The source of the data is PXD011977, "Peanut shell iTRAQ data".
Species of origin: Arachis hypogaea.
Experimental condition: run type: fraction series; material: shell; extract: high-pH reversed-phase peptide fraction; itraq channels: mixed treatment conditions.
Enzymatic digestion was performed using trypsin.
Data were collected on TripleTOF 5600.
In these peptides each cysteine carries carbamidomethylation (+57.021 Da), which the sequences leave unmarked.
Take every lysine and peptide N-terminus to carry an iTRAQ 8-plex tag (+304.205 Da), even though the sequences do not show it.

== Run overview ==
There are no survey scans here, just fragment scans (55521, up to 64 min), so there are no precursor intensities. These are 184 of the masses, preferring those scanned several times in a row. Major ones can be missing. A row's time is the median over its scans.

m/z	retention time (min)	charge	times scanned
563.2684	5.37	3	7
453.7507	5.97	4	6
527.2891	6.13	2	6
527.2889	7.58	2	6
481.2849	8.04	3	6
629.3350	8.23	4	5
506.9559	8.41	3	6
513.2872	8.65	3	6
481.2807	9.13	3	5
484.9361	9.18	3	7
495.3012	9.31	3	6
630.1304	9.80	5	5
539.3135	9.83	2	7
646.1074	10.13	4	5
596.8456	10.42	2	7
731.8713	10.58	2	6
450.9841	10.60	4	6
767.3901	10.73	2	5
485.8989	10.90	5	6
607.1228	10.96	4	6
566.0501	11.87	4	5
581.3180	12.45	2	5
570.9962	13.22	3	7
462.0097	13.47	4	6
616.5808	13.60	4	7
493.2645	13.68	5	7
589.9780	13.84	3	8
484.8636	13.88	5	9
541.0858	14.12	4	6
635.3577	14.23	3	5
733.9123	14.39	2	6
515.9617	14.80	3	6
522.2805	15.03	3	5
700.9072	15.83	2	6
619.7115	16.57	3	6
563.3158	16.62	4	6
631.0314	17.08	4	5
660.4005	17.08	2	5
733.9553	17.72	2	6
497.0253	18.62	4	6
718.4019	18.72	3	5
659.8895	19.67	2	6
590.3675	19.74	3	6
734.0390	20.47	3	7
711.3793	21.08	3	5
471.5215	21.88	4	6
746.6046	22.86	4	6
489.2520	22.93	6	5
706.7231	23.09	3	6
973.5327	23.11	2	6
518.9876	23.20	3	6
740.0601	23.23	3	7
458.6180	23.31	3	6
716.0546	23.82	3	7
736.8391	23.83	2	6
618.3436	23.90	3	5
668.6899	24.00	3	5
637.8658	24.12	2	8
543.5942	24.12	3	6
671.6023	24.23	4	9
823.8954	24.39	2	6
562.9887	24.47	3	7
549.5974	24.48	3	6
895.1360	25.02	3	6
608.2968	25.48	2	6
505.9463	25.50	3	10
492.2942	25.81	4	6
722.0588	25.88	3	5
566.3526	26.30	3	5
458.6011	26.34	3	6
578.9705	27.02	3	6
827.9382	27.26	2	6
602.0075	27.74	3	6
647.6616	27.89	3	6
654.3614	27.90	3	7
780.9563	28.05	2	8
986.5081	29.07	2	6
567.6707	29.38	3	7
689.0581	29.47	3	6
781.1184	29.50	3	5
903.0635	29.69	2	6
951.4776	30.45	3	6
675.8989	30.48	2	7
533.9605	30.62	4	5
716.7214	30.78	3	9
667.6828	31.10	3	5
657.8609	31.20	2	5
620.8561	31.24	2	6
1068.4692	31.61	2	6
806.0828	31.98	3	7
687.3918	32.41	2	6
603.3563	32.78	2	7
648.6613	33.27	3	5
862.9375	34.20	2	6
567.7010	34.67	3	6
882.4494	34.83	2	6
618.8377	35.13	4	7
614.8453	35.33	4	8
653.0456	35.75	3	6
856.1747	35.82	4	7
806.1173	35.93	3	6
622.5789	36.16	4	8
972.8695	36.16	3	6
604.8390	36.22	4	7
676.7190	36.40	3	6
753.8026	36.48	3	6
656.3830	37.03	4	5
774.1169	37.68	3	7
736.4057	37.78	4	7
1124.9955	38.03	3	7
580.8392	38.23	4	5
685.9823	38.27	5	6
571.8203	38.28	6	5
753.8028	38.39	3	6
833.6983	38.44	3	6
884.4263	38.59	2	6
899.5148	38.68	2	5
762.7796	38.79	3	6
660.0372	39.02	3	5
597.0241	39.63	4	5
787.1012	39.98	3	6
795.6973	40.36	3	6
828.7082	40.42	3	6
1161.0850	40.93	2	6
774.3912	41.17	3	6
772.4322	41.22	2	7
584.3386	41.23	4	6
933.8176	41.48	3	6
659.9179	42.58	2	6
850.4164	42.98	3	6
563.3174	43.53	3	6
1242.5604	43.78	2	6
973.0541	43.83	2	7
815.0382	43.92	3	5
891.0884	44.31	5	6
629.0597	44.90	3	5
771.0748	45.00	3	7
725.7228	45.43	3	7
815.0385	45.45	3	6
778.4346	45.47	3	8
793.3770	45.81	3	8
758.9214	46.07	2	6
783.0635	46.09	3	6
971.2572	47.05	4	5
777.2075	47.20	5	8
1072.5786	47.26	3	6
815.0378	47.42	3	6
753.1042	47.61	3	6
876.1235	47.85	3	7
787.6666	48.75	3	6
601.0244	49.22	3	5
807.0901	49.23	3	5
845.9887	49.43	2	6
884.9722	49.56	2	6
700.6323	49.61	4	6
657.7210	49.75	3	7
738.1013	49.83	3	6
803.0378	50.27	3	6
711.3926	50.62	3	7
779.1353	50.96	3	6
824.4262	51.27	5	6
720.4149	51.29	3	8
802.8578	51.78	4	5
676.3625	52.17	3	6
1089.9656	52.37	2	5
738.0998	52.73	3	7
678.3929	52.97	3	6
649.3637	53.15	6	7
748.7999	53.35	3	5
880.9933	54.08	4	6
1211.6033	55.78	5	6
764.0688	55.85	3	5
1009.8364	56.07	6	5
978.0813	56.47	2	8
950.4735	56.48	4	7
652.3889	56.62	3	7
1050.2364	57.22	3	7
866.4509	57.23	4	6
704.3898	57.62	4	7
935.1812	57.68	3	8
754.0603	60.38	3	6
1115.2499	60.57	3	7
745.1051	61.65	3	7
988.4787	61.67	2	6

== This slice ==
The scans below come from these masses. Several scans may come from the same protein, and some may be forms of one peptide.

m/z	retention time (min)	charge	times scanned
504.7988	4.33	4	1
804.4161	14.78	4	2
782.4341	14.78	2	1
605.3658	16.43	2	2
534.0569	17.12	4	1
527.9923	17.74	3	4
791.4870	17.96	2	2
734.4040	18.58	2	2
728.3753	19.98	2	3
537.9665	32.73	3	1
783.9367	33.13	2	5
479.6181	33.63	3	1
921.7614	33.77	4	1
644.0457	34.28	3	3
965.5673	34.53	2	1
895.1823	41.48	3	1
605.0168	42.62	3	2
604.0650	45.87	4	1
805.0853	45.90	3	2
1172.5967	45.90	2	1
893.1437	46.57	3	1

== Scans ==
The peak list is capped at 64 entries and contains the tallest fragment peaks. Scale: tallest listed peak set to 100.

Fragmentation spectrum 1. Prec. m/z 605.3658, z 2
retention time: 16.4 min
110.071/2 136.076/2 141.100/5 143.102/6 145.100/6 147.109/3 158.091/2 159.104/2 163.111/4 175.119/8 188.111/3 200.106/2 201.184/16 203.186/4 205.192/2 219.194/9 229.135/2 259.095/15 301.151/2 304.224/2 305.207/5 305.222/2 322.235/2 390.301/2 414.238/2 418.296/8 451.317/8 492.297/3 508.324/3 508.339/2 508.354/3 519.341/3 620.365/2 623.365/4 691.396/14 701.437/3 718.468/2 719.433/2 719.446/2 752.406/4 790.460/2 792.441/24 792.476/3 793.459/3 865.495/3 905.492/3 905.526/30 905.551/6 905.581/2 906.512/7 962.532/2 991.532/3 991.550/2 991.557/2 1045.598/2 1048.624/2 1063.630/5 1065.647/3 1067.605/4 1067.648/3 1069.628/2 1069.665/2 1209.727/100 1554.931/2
Proposed peptide: LTAQFVAR - secure, 99%
From: Splicing factor 3A subunit 1 (Ahy_A09g042150, A0A445BEY0)
Interpreted peaks: 158.091 = y1-NH3, 175.119 = y1, 390.301 = a1, 418.296 = b1, 492.297 = y4, 519.341 = b2, 691.396 = y6, 792.441 = y7, 865.495 = b5, 1209.727 = p

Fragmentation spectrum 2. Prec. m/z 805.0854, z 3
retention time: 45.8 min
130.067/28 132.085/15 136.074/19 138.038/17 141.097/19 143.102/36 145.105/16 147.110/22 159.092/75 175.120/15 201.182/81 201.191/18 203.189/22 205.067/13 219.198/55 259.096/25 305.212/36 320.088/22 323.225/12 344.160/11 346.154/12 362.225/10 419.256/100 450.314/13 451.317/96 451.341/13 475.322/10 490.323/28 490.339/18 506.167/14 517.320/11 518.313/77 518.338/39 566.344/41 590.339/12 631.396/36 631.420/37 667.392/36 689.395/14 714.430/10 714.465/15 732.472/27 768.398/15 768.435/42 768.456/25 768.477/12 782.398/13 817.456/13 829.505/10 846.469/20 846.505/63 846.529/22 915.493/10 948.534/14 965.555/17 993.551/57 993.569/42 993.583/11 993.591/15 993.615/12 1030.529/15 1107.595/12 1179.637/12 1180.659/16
Proposed peptide: NVLTNFWGM[+15.9949]DFTTDK - secure, 99%
From: Small ribosomal subunit protein eS1 (Ahy_A05g024953, A0A444Z7M9)
Interpreted peaks: 159.092 = Imm-W, 305.212 = whole tag, 320.088 = GM[+15.9949]D internal, 419.256 = b1, 451.317 = y1, 490.323 = a2, 506.167 = WGM[+15.9949]D internal, 566.344 = y2, 631.396 = b3, 667.392 = y3, 768.435 = y4, 846.505 = b5, 915.493 = y5, 993.569 = b6, 1030.529 = y6, 1179.637 = b7

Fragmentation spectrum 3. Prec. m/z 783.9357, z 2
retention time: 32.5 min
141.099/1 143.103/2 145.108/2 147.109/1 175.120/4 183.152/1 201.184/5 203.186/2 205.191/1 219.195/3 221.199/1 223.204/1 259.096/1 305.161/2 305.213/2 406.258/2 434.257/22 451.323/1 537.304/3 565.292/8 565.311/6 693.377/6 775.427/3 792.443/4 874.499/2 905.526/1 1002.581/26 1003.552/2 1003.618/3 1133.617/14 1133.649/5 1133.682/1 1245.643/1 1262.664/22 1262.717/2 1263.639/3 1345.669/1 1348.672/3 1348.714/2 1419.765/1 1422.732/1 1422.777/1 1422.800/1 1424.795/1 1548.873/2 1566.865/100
Proposed peptide: EMPIVGGSGIFR - outside chance, 30%; else EMPIVGGSGLFR - outside chance, 30%; else EMPIVGGTGVFR - outside chance, 30%
From: GRF-type domain-containing protein (Ahy_A06g026591, A0A445CL16), if the peptide is right
Interpreted peaks, assuming the first: 175.120 = y1, 305.161 = y2-NH3, 305.213 = whole tag, 406.258 = a1, 434.257 = b1, 537.304 = a2, 565.292 = b2, 693.377 = y7, 775.427 = b4, 792.443 = y8, 874.499 = b5, 905.526 = y9, 1002.581 = y10, 1133.617 = y11, 1566.865 = p

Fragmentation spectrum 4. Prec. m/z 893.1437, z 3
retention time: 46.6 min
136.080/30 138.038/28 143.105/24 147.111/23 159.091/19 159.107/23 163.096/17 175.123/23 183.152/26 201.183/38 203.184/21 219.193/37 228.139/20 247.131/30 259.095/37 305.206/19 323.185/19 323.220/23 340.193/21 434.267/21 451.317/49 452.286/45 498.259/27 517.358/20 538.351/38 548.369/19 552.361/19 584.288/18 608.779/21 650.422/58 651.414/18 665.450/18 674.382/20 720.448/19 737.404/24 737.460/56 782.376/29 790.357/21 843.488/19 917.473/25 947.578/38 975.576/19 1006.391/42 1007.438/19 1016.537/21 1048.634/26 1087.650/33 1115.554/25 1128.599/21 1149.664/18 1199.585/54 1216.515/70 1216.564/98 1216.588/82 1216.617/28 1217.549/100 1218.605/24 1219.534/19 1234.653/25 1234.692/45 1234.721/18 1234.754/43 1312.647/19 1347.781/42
Proposed peptide: FVVSPITGELIPISEMSEHMR as its M+1 isotope - probable, 90%
From: Splicing factor 3A subunit 1 (Ahy_A09g042150, A0A445BEY0)
Interpreted peaks: 452.286 = b1, 498.259 = PITGE internal, 608.779 = y10(2+), 650.422 = b3, 737.460 = b4, 947.578 = b6, 1006.391 = y8, 1048.634 = b7, 1087.650 = b8-H2O, 1216.564 = y10, 1234.692 = b9, 1347.781 = b10

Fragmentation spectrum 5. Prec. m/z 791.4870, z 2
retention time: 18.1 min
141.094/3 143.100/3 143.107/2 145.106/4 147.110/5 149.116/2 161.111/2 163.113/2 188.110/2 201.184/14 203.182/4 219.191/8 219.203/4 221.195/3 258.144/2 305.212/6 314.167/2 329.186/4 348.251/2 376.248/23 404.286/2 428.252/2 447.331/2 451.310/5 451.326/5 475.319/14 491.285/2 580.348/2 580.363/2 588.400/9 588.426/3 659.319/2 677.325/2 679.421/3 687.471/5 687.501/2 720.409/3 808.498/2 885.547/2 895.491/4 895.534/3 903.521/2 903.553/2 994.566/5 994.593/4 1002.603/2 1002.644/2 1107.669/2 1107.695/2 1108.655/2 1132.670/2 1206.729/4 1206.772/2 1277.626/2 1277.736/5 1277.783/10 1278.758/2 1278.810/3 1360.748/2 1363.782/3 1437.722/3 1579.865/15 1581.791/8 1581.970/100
Proposed peptide: AVIVSEVEK - secure, 99%
From: Enoyl reductase (ER) domain-containing protein (Ahy_B10g100987, A0A444WY58)
Interpreted peaks: 305.212 = whole tag, 348.251 = a1, 376.248 = b1, 447.331 = a2, 451.326 = y1, 475.319 = b2, 580.363 = y2, 588.400 = b3, 679.421 = y3, 687.471 = b4, 885.547 = b6-H2O, 895.491 = y5, 903.553 = b6, 994.566 = y6, 1002.603 = b7, 1107.669 = y7, 1206.729 = y8, 1581.970 = p

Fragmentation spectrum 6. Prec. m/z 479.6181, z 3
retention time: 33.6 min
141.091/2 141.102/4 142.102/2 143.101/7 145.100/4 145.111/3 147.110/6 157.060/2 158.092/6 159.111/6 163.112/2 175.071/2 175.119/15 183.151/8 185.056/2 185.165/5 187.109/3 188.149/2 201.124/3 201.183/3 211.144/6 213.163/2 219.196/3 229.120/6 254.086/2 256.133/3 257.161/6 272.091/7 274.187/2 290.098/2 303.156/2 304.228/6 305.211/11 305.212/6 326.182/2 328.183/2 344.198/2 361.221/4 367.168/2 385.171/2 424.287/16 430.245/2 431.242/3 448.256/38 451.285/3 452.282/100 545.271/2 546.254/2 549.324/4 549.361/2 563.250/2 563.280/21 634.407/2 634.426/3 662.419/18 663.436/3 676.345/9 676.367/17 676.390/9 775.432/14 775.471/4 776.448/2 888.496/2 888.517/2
Proposed peptide: FPLVLDSSVR - secure, 99%
From: Tyrosinase copper-binding domain-containing protein (Ahy_B10g101017, A0A444WYG1)
Interpreted peaks: 157.060 = SS-H2O internal, 158.092 = y1-NH3, 175.071 = SS internal, 175.119 = y1, 183.151 = PL-CO internal, 187.109 = SV internal, 201.124 = LD-CO internal, 211.144 = PL internal, 229.120 = LD internal, 257.161 = y2-NH3, 272.091 = DSS-H2O internal, 274.187 = y2, 290.098 = DSS internal, 305.212 = whole tag, 344.198 = y3-NH3, 361.221 = y3, 424.287 = a1, 430.245 = y4-H2O, 448.256 = y4, 452.282 = b1, 545.271 = y5-H2O, 546.254 = y5-NH3, 563.280 = y5, 634.426 = a3, 662.419 = b3, 676.367 = y6, 775.432 = y7, 888.517 = y8

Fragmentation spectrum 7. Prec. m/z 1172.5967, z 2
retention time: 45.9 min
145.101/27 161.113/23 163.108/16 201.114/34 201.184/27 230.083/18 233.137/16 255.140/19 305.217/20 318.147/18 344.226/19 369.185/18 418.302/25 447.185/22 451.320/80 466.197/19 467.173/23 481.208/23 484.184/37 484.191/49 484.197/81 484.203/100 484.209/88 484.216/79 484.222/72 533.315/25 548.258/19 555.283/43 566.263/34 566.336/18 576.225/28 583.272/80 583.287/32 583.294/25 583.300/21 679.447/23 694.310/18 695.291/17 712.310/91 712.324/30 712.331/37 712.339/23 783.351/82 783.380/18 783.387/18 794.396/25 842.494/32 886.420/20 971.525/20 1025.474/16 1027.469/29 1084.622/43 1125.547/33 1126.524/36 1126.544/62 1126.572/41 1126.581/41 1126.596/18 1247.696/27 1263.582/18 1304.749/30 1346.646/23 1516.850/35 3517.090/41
Proposed peptide: unidentified

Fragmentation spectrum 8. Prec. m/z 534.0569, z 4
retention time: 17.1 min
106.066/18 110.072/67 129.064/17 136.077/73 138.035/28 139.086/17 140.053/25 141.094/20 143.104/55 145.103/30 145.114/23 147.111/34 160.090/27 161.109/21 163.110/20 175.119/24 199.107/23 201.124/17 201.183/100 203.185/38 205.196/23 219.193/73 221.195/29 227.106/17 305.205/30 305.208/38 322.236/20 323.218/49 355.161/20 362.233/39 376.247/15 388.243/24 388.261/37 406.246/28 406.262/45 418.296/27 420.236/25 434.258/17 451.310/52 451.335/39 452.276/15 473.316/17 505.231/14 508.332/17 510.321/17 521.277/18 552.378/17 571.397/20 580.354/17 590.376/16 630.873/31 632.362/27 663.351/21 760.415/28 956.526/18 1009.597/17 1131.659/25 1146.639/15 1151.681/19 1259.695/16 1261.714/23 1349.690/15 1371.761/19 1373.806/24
Proposed peptide: TPEQIEADIQRPK - probable, 90%
From: ATP-dependent Clp protease proteolytic subunit (Ahy_B01g053523, A0A445ARW4)
Interpreted peaks: 406.262 = b1, 451.310 = y1, 473.316 = y5(2+), 630.873 = y8(2+), 632.362 = b3, 760.415 = b4, 1131.659 = y7, 1373.806 = y9

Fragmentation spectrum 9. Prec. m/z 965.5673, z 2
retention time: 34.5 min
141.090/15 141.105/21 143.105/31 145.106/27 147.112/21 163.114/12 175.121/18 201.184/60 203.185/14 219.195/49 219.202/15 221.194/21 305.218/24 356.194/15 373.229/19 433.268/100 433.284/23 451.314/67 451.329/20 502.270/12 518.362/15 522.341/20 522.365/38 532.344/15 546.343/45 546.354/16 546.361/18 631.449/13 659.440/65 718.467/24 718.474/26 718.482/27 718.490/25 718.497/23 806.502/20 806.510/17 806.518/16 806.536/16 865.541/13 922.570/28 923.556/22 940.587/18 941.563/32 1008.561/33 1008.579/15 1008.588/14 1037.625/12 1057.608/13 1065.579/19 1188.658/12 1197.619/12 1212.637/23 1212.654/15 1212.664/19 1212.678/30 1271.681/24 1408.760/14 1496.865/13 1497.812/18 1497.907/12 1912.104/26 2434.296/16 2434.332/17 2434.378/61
Proposed peptide: QLLFSDGFPVAK - secure, 99%
From: Aminotransferase class I/classII large domain-containing protein (Ahy_A02g005786, A0A445E7W0)
Interpreted peaks: 433.268 = b1, 451.314 = y1, 518.362 = a2, 522.365 = y2, 546.354 = b2, 631.449 = a3, 659.440 = b3, 718.474 = y4, 806.510 = b4, 865.541 = y5, 922.570 = y6, 1008.561 = b6, 1065.579 = b7, 1212.654 = b8, 1271.681 = y9, 1408.760 = b10

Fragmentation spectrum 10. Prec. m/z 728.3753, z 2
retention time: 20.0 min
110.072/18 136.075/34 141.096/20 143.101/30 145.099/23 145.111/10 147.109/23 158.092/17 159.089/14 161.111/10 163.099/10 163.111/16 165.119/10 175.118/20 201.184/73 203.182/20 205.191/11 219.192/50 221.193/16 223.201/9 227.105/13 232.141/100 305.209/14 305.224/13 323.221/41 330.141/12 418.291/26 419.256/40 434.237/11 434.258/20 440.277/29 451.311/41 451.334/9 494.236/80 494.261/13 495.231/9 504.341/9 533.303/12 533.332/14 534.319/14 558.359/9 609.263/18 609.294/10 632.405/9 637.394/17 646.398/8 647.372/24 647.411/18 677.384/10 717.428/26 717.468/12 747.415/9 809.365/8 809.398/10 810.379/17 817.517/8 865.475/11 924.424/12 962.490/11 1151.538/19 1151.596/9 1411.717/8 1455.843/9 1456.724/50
Proposed peptide: NLDSLN[+0.9840]FDGR - secure, 99%
From: Enoyl reductase (ER) domain-containing protein (Ahy_B10g100987, A0A444WY58)
Interpreted peaks: 158.092 = y1-NH3, 175.118 = y1, 232.141 = y2, 330.141 = y3-NH3, 419.256 = b1, 494.236 = y4, 504.341 = a2, 609.263 = y5, 647.372 = b3, 809.365 = y7, 924.424 = y8

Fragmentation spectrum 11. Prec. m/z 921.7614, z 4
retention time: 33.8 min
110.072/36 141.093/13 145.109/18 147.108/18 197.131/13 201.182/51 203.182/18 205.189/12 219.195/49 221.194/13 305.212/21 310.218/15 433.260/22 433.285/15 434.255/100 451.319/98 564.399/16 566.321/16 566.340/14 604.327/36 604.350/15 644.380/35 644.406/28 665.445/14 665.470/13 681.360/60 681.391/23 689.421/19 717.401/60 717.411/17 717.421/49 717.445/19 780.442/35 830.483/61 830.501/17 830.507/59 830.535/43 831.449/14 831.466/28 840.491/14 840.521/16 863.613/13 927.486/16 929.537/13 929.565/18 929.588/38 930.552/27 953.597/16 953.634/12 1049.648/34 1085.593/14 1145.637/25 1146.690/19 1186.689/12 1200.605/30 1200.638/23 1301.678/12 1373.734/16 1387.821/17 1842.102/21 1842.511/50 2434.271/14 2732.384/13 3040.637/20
Proposed peptide: EPIPVLPTVHYNMGGIPTNYHGEVVTIK - probable, 90%
From: Succinate dehydrogenase [ubiquinone] flavoprotein subunit, mitochondrial (Ahy_Scaffold1g106774, A0A444WS55)
Interpreted peaks: 110.072 = Imm-H, 305.212 = whole tag, 434.255 = b1, 451.319 = y1, 564.399 = y2, 644.380 = b3, 665.445 = y3, 831.466 = y12(2+), 840.521 = b5, 953.597 = b6, 1049.648 = y7, 1186.689 = y8, 1387.821 = b10, 1842.511 = p(2+), 2434.271 = y19, 3040.637 = y25

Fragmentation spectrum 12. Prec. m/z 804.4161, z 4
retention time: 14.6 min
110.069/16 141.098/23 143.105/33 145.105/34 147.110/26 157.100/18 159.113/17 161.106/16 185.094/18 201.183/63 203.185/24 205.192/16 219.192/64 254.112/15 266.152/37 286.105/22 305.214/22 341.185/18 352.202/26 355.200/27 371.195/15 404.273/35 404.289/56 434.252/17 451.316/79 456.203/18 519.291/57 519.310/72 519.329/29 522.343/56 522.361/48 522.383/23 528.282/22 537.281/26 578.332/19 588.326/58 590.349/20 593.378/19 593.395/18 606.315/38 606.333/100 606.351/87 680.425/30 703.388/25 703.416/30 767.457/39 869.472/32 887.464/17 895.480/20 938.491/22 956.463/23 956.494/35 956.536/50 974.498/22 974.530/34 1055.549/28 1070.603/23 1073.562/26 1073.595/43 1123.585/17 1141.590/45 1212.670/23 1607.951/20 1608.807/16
Proposed peptide: VDSPPSSVSTNGISSPSVAASSESSAAK - probable, 90%
From: C2 domain-containing protein (Ahy_A07g031226, A0A445C3B8)
Interpreted peaks: 305.214 = whole tag, 404.289 = b1, 451.316 = y1, 519.310 = b2, 522.361 = y2, 588.326 = b3-H2O, 593.395 = y3, 606.333 = b3, 680.425 = y4, 703.388 = b4, 767.457 = y5, 869.472 = b6-H2O, 887.464 = b6, 956.494 = b7-H2O, 974.498 = b7, 1055.549 = b8-H2O, 1073.562 = b8, 1123.585 = y9-H2O, 1141.590 = y9

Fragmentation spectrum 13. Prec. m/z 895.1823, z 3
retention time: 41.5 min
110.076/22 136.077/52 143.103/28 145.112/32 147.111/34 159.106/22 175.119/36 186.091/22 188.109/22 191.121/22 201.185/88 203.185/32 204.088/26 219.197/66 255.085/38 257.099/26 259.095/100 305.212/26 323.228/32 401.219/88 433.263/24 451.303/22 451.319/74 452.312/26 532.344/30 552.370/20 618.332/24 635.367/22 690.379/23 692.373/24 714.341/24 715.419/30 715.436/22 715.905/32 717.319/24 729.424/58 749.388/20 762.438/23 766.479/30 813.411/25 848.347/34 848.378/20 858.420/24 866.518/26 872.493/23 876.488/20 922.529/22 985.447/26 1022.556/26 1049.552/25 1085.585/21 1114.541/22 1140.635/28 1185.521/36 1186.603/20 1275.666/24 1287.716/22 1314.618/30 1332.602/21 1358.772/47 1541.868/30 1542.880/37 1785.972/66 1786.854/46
Proposed peptide: no reliable match

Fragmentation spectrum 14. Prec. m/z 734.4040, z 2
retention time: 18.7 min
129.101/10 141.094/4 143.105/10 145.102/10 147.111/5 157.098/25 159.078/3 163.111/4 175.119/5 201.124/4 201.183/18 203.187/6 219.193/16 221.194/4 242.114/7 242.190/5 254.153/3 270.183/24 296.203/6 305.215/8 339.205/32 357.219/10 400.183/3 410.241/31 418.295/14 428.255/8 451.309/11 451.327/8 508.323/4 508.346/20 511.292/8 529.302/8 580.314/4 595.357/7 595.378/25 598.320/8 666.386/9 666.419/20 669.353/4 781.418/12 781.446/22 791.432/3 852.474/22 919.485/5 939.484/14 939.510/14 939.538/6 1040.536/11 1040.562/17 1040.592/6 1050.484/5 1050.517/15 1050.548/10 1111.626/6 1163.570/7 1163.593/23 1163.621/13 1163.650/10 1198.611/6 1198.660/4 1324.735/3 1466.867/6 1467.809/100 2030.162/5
Proposed peptide: IMQNNAAVFR - probable, 90%
From: Succinate dehydrogenase [ubiquinone] flavoprotein subunit, mitochondrial (Ahy_Scaffold1g106774, A0A444WS55)
Interpreted peaks: 175.119 = y1, 305.215 = whole tag, 418.295 = b1, 791.432 = b4, 919.485 = y8, 1050.517 = y9, 1467.809 = p

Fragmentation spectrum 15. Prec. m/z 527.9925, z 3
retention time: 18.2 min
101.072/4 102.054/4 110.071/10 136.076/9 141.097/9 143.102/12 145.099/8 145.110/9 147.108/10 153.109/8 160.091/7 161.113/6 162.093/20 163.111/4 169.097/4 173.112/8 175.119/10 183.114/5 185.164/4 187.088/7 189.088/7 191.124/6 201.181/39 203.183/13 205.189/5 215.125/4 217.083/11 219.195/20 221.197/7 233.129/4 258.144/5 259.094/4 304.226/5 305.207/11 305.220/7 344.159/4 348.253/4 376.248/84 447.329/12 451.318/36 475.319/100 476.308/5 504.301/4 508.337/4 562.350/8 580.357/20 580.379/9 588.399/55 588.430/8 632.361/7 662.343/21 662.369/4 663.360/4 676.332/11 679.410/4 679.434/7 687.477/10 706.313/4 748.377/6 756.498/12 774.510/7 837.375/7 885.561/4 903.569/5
Same neutral mass as scan 5, at another charge and at about the same time. The peaks in common include that scan's b1, b2, b3, b4, y1, y2 and y3.
Proposed peptide: AVIVSEVEK - secure, 99%
From: Enoyl reductase (ER) domain-containing protein (Ahy_B10g100987, A0A444WY58)
Interpreted peaks: 102.054 = Imm-E, 189.088 = SE-CO internal, 217.083 = SE internal, 348.253 = a1, 376.248 = b1, 447.329 = a2, 451.318 = y1, 475.319 = b2, 562.350 = y2-H2O, 580.357 = y2, 588.399 = b3, 679.434 = y3, 687.477 = b4, 756.498 = b5-H2O, 774.510 = b5

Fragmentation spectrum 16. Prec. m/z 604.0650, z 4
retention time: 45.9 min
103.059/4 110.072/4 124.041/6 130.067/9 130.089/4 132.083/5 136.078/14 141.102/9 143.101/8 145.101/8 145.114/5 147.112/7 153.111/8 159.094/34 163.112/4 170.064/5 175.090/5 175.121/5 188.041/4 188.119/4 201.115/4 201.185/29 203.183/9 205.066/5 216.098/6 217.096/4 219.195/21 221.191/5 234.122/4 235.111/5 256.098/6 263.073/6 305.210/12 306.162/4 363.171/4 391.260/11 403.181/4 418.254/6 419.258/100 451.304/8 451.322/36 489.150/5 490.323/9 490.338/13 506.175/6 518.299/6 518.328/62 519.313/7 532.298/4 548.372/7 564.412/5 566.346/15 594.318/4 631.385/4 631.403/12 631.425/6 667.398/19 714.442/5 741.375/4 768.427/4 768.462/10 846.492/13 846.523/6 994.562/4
Same neutral mass as scan 2, in a different charge state and at about the same time. Recurring here: scan 2's b1, b3, b5, y1, y2, y3 and y4.
Proposed peptide: NVLTNFWGM[+15.9949]DFTTDK - secure, 98%
From: Small ribosomal subunit protein eS1 (Ahy_A05g024953, A0A444Z7M9)
Interpreted peaks: 159.094 = Imm-W, 205.066 = GM[+15.9949] internal, 216.098 = TN internal, 263.073 = M[+15.9949]D internal, 363.171 = TNF internal, 391.260 = a1, 419.258 = b1, 451.322 = y1, 490.323 = a2, 506.175 = WGM[+15.9949]D internal, 518.328 = b2, 566.346 = y2, 631.403 = b3, 667.398 = y3, 714.442 = b4-H2O, 768.427 = y4, 846.492 = b5

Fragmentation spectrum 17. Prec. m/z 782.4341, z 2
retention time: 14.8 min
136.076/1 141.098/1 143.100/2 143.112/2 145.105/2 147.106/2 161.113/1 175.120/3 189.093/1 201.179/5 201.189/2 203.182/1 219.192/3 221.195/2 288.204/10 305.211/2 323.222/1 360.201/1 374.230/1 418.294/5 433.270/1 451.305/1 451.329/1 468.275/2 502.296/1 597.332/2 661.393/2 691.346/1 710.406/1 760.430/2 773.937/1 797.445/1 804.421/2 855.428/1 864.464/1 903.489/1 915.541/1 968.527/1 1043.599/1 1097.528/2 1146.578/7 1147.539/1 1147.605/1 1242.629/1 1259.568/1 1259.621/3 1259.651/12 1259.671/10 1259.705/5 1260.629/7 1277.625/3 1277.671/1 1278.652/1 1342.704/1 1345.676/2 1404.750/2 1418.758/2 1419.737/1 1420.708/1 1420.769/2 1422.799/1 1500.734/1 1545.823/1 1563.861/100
Proposed peptide: LGGEVLTTENAR - probable, 90%
From: aspartate carbamoyltransferase (Ahy_A03g010398, A0A445DM70)
Interpreted peaks: 175.120 = y1, 360.201 = y3, 418.294 = b1, 661.393 = b4, 691.346 = y6, 773.937 = p-NH3(2+), 804.421 = y7, 903.489 = y8, 1146.578 = y11, 1563.861 = p

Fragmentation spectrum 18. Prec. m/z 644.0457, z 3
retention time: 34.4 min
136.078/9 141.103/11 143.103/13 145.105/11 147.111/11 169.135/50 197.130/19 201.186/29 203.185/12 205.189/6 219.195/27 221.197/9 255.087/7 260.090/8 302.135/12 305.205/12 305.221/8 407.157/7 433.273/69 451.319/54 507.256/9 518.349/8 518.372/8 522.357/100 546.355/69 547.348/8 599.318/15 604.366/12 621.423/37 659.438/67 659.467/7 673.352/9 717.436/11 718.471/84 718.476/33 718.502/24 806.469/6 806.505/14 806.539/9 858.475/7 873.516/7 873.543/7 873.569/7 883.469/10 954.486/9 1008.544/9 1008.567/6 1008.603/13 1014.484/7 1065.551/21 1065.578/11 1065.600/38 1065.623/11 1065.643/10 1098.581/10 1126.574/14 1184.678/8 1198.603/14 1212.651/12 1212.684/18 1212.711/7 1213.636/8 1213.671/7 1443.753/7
Same neutral mass as scan 9, in a different charge state and at about the same time. Recurring here: that scan's b3, b4, b6, b7, b8, y1, y2 and y4.
Proposed peptide: QLLFSDGFPVAK - secure, 99%
From: Aminotransferase class I/classII large domain-containing protein (Ahy_A02g005786, A0A445E7W0)
Interpreted peaks: 260.090 = SDG internal, 407.157 = FSDG internal, 433.273 = b1, 451.319 = y1, 522.357 = y2, 546.355 = b2, 621.423 = y3, 659.438 = b3, 718.476 = y4, 806.505 = b4, 1008.567 = b6, 1065.578 = b7, 1212.651 = b8

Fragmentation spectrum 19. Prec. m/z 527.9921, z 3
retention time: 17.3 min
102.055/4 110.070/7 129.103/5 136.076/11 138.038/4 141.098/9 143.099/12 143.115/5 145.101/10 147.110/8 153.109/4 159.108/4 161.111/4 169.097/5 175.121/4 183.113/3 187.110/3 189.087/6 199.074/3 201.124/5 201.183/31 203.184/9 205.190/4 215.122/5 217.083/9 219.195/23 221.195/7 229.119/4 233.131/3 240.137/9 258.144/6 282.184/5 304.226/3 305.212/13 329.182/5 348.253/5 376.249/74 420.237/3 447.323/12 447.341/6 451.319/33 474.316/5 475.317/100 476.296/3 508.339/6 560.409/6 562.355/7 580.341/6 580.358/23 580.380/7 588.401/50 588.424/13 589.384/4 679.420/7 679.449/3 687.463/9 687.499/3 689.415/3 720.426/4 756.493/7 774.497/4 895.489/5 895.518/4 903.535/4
Same precursor as scan 15. Shared peaks include scan 15's b1, b2, b3, b4, b5, y1, y2 and y3.
Proposed peptide: AVIVSEVEK - secure, 99%
From: Enoyl reductase (ER) domain-containing protein (Ahy_B10g100987, A0A444WY58)
Interpreted peaks: 102.055 = Imm-E, 189.087 = SE-CO internal, 201.124 = EV-CO internal, 217.083 = SE internal, 229.119 = EV internal, 305.212 = whole tag, 348.253 = a1, 376.249 = b1, 447.323 = a2, 451.319 = y1, 475.317 = b2, 560.409 = a3, 562.355 = y2-H2O, 580.358 = y2, 588.401 = b3, 679.420 = y3, 687.463 = b4, 756.493 = b5-H2O, 774.497 = b5, 895.518 = y5, 903.535 = b6

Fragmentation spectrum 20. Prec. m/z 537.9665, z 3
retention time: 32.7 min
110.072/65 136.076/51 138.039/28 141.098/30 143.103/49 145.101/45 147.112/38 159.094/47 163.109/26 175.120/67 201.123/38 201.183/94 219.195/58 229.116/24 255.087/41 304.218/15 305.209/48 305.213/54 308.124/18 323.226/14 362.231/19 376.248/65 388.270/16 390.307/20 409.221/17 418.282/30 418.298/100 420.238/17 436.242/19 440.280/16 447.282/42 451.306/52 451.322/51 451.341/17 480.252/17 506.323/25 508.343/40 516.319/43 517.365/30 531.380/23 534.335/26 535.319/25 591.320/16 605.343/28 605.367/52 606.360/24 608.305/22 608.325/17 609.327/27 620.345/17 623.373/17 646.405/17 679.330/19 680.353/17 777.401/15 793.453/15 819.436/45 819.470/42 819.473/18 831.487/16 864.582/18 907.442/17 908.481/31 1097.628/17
Proposed peptide: AASAVDLAQAFSR as its M+1 isotope - secure, 99%
From: NPH3 domain-containing protein (Ahy_A10g050956, A0A445BAZ1)
Interpreted peaks: 175.120 = y1, 305.213 = whole tag, 376.248 = b1, 409.221 = y3, 447.282 = b2, 480.252 = y4, 506.323 = a3, 605.367 = b4, 608.325 = y5, 609.327 = y12-H2O(2+), 819.436 = b6

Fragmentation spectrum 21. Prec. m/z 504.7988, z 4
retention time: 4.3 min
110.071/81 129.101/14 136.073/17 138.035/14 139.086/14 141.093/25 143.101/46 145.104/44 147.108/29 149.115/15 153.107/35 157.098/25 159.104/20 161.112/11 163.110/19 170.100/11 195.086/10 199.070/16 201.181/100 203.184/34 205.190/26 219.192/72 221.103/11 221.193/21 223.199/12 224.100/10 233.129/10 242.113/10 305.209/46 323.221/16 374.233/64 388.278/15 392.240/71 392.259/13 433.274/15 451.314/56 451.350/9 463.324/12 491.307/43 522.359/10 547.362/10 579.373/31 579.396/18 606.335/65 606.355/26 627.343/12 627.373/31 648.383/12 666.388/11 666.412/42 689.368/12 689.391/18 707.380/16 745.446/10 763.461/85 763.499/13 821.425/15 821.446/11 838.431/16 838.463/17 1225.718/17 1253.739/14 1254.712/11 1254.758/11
Proposed peptide: SVDTNKPSGAK - secure, 99%
From: Large ribosomal subunit protein uL1c (Ahy_B03g067465, A0A445A701)
Interpreted peaks: 224.100 = PSG-H2O internal, 242.113 = PSG internal, 305.209 = whole tag, 392.240 = b1, 451.314 = y1, 463.324 = a2, 491.307 = b2, 522.359 = y2, 579.373 = y3, 606.335 = b3, 627.373 = b6(2+), 648.383 = y4-H2O, 666.412 = y4, 689.368 = b4-H2O, 707.380 = b4, 745.446 = y5-H2O, 763.461 = y5, 821.425 = b5, 1253.739 = b6

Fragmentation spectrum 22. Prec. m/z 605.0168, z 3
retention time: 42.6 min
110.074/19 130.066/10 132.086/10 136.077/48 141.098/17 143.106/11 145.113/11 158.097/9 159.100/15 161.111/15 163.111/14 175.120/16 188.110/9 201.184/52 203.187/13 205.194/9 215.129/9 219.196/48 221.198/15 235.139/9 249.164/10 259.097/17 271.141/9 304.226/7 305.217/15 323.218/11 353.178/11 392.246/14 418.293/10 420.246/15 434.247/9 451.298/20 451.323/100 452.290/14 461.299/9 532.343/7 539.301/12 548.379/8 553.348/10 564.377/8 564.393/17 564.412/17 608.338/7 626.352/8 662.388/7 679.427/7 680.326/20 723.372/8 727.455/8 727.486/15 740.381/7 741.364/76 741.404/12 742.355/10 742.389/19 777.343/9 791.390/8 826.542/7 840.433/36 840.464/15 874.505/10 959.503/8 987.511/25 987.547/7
Proposed peptide: SFSDVFVYIK - secure, 99%
From: Nudix hydrolase domain-containing protein (Ahy_B05g074950, A0A444Z068)
Interpreted peaks: 136.077 = Imm-Y, 392.246 = b1, 451.323 = y1, 564.393 = y2, 608.338 = b3-H2O, 626.352 = b3, 723.372 = b4-H2O, 727.455 = y3, 741.364 = b4, 826.542 = y4, 840.433 = b5, 987.511 = b6

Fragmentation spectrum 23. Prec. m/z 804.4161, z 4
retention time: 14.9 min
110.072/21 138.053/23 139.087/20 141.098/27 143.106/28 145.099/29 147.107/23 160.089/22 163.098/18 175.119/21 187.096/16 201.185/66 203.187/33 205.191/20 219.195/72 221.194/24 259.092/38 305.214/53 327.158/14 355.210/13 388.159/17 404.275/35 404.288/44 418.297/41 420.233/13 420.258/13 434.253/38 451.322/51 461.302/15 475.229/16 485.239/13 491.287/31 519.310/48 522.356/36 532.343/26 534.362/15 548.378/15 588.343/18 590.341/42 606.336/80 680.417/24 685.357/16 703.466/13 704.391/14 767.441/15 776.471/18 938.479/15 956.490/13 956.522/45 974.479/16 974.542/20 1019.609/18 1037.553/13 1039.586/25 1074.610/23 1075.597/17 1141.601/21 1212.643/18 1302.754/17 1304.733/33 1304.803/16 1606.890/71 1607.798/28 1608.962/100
The same precursor as scan 12 and at about the same time. The peaks in common include that scan's b2, b3, y1, y2, y4 and y9.
Proposed peptide: VDSPPSSVSTNGISSPSVAASSESSAAK - probable, 90%
From: C2 domain-containing protein (Ahy_A07g031226, A0A445C3B8)
Interpreted peaks: 305.214 = whole tag, 404.275 = b1, 451.322 = y1, 519.310 = b2, 522.356 = y2, 606.336 = b3, 680.417 = y4, 956.490 = b7-H2O, 1141.601 = y9, 1212.643 = y10

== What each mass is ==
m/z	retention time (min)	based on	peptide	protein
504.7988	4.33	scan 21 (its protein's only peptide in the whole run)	SVDTNKPSGAK	Large ribosomal subunit protein uL1c (A0A445A701) (rests on one peptide)
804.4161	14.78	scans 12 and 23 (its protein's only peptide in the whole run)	VDSPPSSVSTNGISSPSVAASSESSAAK	C2 domain-containing protein (A0A445C3B8) (rests on one peptide)
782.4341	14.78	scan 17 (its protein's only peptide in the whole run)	LGGEVLTTENAR	aspartate carbamoyltransferase (A0A445DM70) (rests on one peptide)
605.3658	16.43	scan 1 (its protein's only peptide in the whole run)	LTAQFVAR	Splicing factor 3A subunit 1 (A0A445BEY0) (rests on one peptide)
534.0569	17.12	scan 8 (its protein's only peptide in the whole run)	TPEQIEADIQRPK	ATP-dependent Clp protease proteolytic subunit (A0A445ARW4) (rests on one peptide)
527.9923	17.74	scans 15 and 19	AVIVSEVEK	Enoyl reductase (ER) domain-containing protein (A0A444WY58)
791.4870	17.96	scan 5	AVIVSEVEK	Enoyl reductase (ER) domain-containing protein (A0A444WY58)
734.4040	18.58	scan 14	IMQNNAAVFR	Succinate dehydrogenase [ubiquinone] flavoprotein subunit, mitochondrial (A0A444WS55)
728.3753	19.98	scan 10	NLDSLN[+0.9840]FDGR	Enoyl reductase (ER) domain-containing protein (A0A444WY58)
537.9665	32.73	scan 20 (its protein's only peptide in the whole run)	AASAVDLAQAFSR as its M+1 isotope	NPH3 domain-containing protein (A0A445BAZ1) (rests on one peptide)
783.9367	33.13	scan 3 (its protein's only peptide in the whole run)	EMPIVGGSGIFR (only a guess)	GRF-type domain-containing protein (A0A445CL16), if the peptide is right (rests on one peptide)
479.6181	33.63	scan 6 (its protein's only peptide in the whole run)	FPLVLDSSVR	Tyrosinase copper-binding domain-containing protein (A0A444WYG1) (rests on one peptide)
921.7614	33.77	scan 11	EPIPVLPTVHYNMGGIPTNYHGEVVTIK	Succinate dehydrogenase [ubiquinone] flavoprotein subunit, mitochondrial (A0A444WS55)
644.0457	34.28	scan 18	QLLFSDGFPVAK	Aminotransferase class I/classII large domain-containing protein (A0A445E7W0)
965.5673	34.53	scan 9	QLLFSDGFPVAK	Aminotransferase class I/classII large domain-containing protein (A0A445E7W0)
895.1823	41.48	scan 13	unassigned	-
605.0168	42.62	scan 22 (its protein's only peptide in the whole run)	SFSDVFVYIK	Nudix hydrolase domain-containing protein (A0A444Z068) (rests on one peptide)
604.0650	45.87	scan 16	NVLTNFWGM[+15.9949]DFTTDK	Small ribosomal subunit protein eS1 (A0A444Z7M9)
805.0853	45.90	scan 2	NVLTNFWGM[+15.9949]DFTTDK	Small ribosomal subunit protein eS1 (A0A444Z7M9)
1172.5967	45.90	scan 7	unassigned	-
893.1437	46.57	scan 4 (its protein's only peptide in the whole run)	FVVSPITGELIPISEMSEHMR as its M+1 isotope	Splicing factor 3A subunit 1 (A0A445BEY0) (rests on one peptide)

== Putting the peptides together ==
- Scans 1 and 4: 2 peptides of Splicing factor 3A subunit 1 (Ahy_A09g042150, A0A445BEY0). These scans cover residues 608-615 and 826-846 of its 1227 residues.
- Scans 5, 10, 15 and 19: 2 peptides of Enoyl reductase (ER) domain-containing protein (Ahy_B10g100987, A0A444WY58). These scans cover residues 589-598 and 638-646 of its 690 residues.
- Scans 11 and 14: 2 peptides of Succinate dehydrogenase [ubiquinone] flavoprotein subunit, mitochondrial (Ahy_Scaffold1g106774, A0A444WS55). These scans cover residues 384-411 and 508-517 of its 634 residues.